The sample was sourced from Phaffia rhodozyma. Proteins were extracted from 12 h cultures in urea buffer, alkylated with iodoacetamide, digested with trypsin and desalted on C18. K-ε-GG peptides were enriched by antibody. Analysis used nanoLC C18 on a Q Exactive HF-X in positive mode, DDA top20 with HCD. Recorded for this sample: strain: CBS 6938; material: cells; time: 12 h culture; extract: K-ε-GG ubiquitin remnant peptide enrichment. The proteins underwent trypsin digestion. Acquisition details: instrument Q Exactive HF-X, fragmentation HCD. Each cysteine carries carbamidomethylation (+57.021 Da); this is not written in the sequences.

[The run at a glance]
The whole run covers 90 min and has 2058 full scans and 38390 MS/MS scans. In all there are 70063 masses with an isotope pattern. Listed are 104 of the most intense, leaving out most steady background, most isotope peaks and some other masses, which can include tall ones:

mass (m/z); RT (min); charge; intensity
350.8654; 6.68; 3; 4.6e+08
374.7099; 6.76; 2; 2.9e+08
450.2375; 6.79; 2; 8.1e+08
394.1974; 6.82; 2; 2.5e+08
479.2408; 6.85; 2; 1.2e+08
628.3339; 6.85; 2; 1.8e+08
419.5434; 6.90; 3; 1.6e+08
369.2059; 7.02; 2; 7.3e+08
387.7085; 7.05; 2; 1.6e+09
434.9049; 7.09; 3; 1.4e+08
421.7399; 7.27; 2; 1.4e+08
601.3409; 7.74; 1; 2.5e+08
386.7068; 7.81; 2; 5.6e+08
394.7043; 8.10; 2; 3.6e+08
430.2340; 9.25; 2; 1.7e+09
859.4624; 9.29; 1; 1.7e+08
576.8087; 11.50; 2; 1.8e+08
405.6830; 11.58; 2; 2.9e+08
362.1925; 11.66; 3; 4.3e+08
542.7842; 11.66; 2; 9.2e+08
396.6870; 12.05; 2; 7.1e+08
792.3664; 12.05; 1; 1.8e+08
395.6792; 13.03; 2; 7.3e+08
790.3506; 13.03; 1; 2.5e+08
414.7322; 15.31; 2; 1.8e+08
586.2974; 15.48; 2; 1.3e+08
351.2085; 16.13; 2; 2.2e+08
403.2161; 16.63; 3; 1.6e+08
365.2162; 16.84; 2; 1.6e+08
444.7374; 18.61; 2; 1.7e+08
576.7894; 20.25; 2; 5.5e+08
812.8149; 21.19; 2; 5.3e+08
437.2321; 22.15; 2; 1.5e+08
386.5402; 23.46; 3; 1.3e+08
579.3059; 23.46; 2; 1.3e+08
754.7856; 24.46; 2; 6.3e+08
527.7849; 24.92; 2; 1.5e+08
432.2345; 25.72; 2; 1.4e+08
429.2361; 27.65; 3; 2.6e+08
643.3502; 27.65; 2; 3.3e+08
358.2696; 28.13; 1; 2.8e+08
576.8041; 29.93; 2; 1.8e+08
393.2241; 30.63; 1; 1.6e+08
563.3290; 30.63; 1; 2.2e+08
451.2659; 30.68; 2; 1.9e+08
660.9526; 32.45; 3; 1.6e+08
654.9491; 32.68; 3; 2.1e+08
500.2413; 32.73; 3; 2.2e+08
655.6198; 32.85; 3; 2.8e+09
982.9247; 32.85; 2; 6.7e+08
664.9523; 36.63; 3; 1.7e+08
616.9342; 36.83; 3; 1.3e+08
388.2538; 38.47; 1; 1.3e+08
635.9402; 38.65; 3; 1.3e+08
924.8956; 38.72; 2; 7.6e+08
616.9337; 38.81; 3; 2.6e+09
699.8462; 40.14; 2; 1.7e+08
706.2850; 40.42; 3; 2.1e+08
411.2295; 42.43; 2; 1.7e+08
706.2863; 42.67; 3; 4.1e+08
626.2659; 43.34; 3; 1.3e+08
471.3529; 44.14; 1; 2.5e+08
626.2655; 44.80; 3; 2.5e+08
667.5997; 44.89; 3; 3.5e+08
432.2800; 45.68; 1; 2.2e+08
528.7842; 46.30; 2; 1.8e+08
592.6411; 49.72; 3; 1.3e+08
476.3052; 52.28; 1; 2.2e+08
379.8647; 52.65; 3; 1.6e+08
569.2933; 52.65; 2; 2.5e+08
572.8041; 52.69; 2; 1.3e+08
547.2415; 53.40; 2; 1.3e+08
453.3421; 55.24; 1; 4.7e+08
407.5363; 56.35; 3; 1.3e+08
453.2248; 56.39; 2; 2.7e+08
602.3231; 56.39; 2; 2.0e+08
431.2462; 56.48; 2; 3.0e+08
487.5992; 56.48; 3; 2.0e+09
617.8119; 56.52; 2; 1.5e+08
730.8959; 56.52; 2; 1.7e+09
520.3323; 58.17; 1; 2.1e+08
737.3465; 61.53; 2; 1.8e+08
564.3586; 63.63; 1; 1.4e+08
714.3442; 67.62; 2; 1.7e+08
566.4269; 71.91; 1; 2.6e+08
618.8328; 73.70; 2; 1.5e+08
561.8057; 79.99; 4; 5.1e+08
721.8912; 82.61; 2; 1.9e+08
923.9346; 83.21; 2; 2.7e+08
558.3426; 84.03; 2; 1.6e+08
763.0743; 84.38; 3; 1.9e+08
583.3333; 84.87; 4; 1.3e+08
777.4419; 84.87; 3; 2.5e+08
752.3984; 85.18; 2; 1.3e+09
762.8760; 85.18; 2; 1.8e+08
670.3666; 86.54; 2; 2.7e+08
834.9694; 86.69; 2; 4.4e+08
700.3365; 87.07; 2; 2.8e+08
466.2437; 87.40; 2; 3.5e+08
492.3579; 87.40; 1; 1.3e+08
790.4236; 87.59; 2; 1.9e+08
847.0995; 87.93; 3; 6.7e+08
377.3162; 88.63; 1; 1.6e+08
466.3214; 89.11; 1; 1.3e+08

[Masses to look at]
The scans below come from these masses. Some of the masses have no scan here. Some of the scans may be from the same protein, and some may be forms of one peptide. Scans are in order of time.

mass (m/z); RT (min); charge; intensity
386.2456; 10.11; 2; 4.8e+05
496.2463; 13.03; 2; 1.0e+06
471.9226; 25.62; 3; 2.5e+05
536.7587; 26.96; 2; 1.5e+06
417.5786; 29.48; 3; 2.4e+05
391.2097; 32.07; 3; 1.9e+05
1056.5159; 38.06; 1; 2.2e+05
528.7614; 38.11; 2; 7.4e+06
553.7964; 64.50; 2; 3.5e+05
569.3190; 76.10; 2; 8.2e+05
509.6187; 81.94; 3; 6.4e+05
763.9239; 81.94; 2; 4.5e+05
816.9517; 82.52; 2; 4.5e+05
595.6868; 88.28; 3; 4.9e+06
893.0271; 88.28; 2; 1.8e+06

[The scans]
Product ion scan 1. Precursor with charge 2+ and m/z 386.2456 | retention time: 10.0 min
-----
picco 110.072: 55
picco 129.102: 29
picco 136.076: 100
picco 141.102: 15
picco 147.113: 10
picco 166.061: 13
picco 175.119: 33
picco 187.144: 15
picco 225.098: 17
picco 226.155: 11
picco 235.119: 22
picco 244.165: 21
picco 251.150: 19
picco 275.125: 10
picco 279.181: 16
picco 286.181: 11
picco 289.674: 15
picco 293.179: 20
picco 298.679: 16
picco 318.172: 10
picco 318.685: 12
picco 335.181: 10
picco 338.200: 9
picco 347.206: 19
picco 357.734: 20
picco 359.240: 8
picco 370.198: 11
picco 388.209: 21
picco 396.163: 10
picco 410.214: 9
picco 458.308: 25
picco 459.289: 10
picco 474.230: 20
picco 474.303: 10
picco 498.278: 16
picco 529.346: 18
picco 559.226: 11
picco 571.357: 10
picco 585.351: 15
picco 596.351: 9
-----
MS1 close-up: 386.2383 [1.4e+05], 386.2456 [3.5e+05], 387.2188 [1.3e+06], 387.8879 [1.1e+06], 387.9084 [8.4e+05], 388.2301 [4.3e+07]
Top hit: unidentified

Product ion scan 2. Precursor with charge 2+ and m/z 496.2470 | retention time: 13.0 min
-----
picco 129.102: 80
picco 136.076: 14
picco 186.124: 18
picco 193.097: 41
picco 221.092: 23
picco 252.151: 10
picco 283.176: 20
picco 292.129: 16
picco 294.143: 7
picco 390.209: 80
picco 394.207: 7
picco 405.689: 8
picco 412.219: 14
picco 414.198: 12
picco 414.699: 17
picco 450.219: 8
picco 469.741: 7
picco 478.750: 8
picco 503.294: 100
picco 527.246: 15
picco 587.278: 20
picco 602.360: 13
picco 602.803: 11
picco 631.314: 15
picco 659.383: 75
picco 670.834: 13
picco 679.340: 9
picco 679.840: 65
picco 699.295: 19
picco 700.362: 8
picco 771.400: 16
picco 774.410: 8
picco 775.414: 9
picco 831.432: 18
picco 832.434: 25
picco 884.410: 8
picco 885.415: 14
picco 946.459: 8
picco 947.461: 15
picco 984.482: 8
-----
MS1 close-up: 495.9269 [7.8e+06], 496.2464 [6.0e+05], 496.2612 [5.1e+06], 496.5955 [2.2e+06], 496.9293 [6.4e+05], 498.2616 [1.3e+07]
Top hit: GYAIHDTSK (confident)
Ion assignments: y1-H2O (129.102), imm(Y) (136.076), a2 (193.097), b2 (221.092), b3 (292.129), y5 2+ (294.143), y4 (450.219), y5 (587.278), y6 (700.362), y7 (771.400)

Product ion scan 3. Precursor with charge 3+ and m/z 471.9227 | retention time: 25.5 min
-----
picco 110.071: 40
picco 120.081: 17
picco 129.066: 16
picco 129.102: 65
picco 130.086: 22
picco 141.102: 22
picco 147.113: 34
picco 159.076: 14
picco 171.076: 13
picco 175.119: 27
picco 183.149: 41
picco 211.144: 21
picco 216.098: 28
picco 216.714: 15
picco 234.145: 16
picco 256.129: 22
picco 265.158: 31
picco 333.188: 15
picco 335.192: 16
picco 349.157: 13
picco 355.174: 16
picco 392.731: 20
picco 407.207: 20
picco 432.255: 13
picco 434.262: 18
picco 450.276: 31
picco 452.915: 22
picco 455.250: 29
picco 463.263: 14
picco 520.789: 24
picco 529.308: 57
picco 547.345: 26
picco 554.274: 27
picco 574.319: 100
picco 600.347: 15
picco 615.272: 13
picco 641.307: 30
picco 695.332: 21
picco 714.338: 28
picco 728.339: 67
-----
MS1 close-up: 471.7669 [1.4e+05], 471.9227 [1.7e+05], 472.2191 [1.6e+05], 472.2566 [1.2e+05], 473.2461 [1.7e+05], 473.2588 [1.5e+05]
Top hit: K[GG]MGADHIIVTSK (confident)
Ion assignments: imm(H) (110.071), y1-H2O (129.102), y1-NH3 (130.086), y1 (147.113), y2 (234.145), y3 (335.192), y4 (434.262), y10 2+ (520.789), y5 (547.345)
Likely co-fragmented peptide: TNSSFMTR (2+), giving y1 (175.119), b2 (216.098), y3 (407.207), y4 (554.274), y5 (641.307), y6 (728.339)

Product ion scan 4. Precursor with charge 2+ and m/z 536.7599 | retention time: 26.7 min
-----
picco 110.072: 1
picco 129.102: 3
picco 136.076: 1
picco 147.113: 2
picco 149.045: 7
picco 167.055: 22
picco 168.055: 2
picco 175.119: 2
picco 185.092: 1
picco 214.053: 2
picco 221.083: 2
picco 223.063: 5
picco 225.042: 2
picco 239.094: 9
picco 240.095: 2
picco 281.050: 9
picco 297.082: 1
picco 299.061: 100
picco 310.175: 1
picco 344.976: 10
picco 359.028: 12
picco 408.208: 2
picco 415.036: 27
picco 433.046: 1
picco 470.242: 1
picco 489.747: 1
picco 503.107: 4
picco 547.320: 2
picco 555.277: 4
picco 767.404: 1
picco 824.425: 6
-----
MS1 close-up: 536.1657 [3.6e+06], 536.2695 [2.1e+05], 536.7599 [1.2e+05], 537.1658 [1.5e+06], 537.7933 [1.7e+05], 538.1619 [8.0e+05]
Top hit: TM[Oxidation]GGYSTAIR (probable)
Ion assignments: imm(Y) (136.076), y1 (175.119), b2-CH4SO (185.092), y5 (547.320), y7 (767.404), y8 (824.425)

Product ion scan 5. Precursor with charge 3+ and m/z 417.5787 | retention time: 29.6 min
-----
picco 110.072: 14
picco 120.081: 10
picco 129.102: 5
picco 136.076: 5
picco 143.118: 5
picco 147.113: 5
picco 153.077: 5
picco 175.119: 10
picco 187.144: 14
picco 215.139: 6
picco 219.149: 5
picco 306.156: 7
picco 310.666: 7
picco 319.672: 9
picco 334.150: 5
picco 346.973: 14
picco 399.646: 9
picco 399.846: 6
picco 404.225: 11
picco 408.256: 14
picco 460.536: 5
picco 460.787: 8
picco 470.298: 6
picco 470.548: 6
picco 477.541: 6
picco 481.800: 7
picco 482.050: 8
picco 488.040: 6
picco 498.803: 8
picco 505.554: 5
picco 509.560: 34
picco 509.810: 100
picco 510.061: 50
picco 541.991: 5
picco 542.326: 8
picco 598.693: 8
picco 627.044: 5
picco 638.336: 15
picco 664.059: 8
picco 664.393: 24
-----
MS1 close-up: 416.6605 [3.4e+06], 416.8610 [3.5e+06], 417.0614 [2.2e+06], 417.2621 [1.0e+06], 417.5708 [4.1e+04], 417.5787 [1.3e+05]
Top hit: no peptide assigned

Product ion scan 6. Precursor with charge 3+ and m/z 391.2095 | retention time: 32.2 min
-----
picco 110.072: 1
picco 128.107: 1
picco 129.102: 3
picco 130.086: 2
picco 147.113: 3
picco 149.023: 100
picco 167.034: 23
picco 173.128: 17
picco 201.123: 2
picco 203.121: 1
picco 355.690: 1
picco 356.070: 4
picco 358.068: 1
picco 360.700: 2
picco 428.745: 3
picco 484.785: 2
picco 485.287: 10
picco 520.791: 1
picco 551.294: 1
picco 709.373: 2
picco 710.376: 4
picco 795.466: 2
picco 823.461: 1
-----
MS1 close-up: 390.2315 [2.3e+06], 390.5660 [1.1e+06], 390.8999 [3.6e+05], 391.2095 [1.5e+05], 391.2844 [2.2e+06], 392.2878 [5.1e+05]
Top hit: MGADHIIVTSK (possible)
Ion assignments: imm(H) (110.072), y1-H2O (129.102), y1-NH3 (130.086), y1 (147.113), y10 2+ (520.791)

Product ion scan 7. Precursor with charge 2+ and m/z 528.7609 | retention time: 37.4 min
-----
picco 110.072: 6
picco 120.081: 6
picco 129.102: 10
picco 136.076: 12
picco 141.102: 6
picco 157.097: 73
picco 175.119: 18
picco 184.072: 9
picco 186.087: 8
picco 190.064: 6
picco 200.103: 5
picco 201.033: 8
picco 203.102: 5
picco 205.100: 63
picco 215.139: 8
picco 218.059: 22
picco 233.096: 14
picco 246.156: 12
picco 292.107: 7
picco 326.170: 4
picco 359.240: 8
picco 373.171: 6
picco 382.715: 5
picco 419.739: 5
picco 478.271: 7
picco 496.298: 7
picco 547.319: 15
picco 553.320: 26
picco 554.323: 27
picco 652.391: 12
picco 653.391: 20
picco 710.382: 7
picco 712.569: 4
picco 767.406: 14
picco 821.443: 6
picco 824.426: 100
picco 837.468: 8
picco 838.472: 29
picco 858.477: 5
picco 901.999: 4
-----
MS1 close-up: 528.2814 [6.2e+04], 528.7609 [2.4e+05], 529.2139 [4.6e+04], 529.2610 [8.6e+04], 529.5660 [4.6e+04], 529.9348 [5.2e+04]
Compared with scan 4, the neutral mass is about 16.00 Da lighter. Shared peaks include scan 4's y1, y5, y7 and y8.
Top hit: TMGGYSTAIR (confident)
Ion assignments: imm(Y) (136.076), y1 (175.119), a2 (205.100), b2 (233.096), y3 (359.240), y5 (547.319), y6 (710.382), y7 (767.406), y8 (824.426)

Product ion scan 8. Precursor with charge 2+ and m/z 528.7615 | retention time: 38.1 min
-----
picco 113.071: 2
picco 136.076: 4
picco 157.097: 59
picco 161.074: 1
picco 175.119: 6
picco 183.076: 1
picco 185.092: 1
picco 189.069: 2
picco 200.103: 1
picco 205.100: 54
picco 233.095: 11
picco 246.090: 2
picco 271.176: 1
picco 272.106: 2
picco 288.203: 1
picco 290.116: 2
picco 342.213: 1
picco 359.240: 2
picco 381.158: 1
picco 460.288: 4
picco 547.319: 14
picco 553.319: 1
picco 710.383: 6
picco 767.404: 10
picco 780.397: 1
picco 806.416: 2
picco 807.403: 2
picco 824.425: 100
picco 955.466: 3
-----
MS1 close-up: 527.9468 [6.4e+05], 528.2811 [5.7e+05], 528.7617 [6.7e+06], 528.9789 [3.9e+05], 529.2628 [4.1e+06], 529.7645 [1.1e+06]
The same precursor as scan 7. The peaks in common include that scan's b2, y1, y3, y5, y6, y7 and y8.
Top hit: TMGGYSTAIR (confident)
Ion assignments: imm(Y) (136.076), MG-CO internal (161.074), y1 (175.119), MG internal (189.069), a2 (205.100), b2 (233.095), MGG internal (246.090), y2-NH3 (271.176), b3-H2O (272.106), y2 (288.203), b3 (290.116), y3-NH3 (342.213), y3 (359.240), y4 (460.288), y5 (547.319), y6 (710.383), y7 (767.404), y8-H2O (806.416), y8-NH3 (807.403), y8 (824.425), y9 (955.466)

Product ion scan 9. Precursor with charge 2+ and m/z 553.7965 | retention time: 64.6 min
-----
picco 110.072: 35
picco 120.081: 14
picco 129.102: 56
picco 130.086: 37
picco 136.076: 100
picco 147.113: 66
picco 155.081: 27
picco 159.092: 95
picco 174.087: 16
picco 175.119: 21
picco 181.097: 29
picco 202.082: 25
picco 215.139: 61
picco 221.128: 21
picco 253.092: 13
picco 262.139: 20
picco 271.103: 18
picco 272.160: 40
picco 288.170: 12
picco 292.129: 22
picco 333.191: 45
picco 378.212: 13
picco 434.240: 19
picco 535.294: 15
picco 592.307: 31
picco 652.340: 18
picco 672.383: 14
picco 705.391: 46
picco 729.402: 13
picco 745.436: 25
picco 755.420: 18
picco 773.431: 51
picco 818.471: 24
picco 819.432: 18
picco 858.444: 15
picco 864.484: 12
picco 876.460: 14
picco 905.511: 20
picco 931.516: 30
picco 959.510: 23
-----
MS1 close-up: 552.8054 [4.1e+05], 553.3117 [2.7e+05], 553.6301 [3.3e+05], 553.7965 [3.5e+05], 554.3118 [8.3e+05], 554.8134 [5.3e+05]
Top hit: NSSILGTTWK (confident)
Ion assignments: y1-H2O (129.102), y1-NH3 (130.086), y1 (147.113), imm(W) (159.092), a2 (174.087), b2 (202.082), b3-H2O (271.103), LGT internal (272.160), y2 (333.191), y3 (434.240), y5 (592.307), y6 (705.391), y7 (818.471), y8 (905.511)

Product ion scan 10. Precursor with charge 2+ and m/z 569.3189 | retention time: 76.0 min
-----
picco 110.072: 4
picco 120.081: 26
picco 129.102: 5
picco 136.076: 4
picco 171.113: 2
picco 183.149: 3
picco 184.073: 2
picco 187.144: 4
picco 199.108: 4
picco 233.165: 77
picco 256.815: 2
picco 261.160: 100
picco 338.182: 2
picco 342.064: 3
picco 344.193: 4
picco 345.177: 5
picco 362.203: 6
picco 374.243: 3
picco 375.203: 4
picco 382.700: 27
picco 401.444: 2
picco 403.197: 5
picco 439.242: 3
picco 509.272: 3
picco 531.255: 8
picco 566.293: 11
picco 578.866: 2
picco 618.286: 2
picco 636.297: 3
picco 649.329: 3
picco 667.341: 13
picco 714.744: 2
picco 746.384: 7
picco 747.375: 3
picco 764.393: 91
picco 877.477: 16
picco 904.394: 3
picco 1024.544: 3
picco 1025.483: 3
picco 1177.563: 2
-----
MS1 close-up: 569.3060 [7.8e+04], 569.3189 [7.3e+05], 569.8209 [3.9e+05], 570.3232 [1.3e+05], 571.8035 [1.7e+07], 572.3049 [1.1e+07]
Top hit: IFIPTGFQSK (confident)
Ion assignments: imm(F) (120.081), y1-H2O (129.102), PT-CO internal (171.113), PT internal (199.108), a2 (233.165), b2 (261.160), y3-H2O (344.193), y3-NH3 (345.177), y3 (362.203), b3 (374.243), y7 2+ (382.700), PTGF internal (403.197), y8 2+ (439.242), y4 (509.272), PTGFQ internal (531.255), y5 (566.293), PTGFQS internal (618.286), y6-H2O (649.329), y6 (667.341), y7-H2O (746.384), y7 (764.393), y8 (877.477), y9 (1024.544)

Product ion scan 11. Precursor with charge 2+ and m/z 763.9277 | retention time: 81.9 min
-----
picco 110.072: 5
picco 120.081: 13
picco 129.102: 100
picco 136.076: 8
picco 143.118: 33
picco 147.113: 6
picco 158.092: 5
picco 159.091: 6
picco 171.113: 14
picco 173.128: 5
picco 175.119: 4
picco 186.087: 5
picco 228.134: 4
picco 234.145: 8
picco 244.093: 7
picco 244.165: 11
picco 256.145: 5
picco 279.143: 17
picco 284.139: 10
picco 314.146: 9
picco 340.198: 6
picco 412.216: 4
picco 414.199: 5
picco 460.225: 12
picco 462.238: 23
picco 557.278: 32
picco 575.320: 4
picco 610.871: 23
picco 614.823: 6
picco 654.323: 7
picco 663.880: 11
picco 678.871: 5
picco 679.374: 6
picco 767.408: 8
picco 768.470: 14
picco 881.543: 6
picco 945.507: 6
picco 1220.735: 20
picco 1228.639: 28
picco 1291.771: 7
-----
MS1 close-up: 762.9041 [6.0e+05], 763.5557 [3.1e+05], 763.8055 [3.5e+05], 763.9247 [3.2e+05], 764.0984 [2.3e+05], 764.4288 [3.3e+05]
Top hit: GIKPWIQELPMSK (confident)
Ion assignments: y1-H2O (129.102), a2 (143.118), y1 (147.113), imm(W) (159.091), b2 (171.113), y2 (234.145), y4 (462.238), y5 (575.320), y10 2+ (614.823), PWIQE internal (654.323), y11 2+ (678.871), y11 2+ isotope (679.374), PWIQEL internal (767.408), y8 (945.507), y10 (1228.639)

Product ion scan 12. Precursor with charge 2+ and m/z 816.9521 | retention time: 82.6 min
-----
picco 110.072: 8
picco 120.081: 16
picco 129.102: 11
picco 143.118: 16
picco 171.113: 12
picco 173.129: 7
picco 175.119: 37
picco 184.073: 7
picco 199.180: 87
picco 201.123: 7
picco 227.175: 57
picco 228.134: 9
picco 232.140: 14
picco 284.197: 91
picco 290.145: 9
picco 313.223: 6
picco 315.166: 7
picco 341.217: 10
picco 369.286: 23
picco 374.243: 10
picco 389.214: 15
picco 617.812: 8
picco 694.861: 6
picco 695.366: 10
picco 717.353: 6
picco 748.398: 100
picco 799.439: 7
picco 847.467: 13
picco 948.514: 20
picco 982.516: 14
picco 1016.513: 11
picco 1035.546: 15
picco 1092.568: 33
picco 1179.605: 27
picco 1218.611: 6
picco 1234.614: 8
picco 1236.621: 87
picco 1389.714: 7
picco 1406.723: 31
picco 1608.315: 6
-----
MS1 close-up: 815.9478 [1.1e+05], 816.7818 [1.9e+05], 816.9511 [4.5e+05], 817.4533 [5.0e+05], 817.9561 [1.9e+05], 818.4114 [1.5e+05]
Top hit: IIGIGSGSTVPYVVDR (confident)
Ion assignments: IG-CO internal (143.118), IG internal (171.113), TV-CO internal (173.129), y1 (175.119), a2 (199.180), TV internal (201.123), b2 (227.175), GIG internal (228.134), b3 (284.197), y2 (290.145), GIGS internal (315.166), IGIG internal (341.217), y3 (389.214), y14-H2O 2+ (694.861), y14-H2O 2+ isotope (695.366), y6 (748.398), y7 (847.467), y8 (948.514), y9 (1035.546), y10 (1092.568), y11 (1179.605), y12-H2O (1218.611), y12 (1236.621), y14 (1406.723)

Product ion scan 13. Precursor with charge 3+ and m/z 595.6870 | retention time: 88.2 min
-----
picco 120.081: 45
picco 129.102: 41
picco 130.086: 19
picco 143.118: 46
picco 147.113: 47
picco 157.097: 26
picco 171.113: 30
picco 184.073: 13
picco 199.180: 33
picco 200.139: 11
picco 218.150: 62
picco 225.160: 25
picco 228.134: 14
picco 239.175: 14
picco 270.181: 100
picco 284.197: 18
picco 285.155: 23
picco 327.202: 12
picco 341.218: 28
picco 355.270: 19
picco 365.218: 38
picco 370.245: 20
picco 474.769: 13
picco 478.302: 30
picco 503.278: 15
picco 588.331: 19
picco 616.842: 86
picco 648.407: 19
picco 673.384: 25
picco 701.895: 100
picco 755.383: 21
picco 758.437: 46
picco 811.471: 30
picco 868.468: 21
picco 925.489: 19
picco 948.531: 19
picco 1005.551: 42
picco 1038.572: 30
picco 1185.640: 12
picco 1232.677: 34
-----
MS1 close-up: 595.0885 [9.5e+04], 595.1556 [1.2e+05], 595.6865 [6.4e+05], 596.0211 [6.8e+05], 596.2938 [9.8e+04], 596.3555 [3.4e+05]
Top hit: VGIIGIGGLGHYAVLFAK (confident)
Ion assignments: imm(F) (120.081), a2 (129.102), y1-NH3 (130.086), GI-CO internal (143.118), y1 (147.113), b2 (157.097), GI internal (171.113), y2-H2O (200.139), y2 (218.150), GIG internal (228.134), b3 (270.181), GII internal (284.197), GIGG internal (285.155), GIIG internal (341.218), y3 (365.218), y8 2+ (474.769), y4 (478.302), y9 2+ (503.278), y11 2+ (588.331), y12 2+ (616.842), y6 (648.407), y13 2+ (673.384), y14 2+ (701.895), y15 2+ (758.437), y7 (811.471), y8 (948.531), y9 (1005.551), y12 (1232.677)

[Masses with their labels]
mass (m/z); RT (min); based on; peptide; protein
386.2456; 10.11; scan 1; not assigned; -
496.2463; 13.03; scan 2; GYAIHDTSK; ADH6
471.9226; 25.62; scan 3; K[GG]MGADHIIVTSK; ADH6
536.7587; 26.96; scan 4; TM[Oxidation]GGYSTAIR; ADH6
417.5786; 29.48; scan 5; not assigned; -
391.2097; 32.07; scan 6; MGADHIIVTSK (uncertain); ADH6, if the peptide is right
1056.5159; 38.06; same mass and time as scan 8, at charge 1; TMGGYSTAIR; ADH6
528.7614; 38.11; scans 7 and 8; TMGGYSTAIR; ADH6
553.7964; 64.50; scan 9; NSSILGTTWK; Ribose-5-phosphate isomerase (A0A0F7SIG7)
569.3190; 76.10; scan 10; IFIPTGFQSK; Ribose-5-phosphate isomerase (A0A0F7SIG7)
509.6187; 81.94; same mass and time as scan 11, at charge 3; GIKPWIQELPMSK; ADH6
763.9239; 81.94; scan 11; GIKPWIQELPMSK; ADH6
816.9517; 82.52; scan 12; IIGIGSGSTVPYVVDR; Ribose-5-phosphate isomerase (A0A0F7SIG7)
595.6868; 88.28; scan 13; VGIIGIGGLGHYAVLFAK; ADH6
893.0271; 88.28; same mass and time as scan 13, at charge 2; VGIIGIGGLGHYAVLFAK; ADH6

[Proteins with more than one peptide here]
- Scans 2, 3, 4, 7, 8, 11 and 13: 5 peptides of alcohol dehydrogenase (NADP(+)) (ADH6, A0A0F7SFN0, Phaffia rhodozyma). These scans cover residues 5-13, 126-135, 178-195, 216-227 and 313-325 of its 349 residues. Scan 6 may belong here too.
- Scans 9, 10 and 12: 3 peptides of Ribose-5-phosphate isomerase (A0A0F7SIG7, Phaffia rhodozyma). These scans cover residues 60-75, 88-97 and 162-171 of its 282 residues.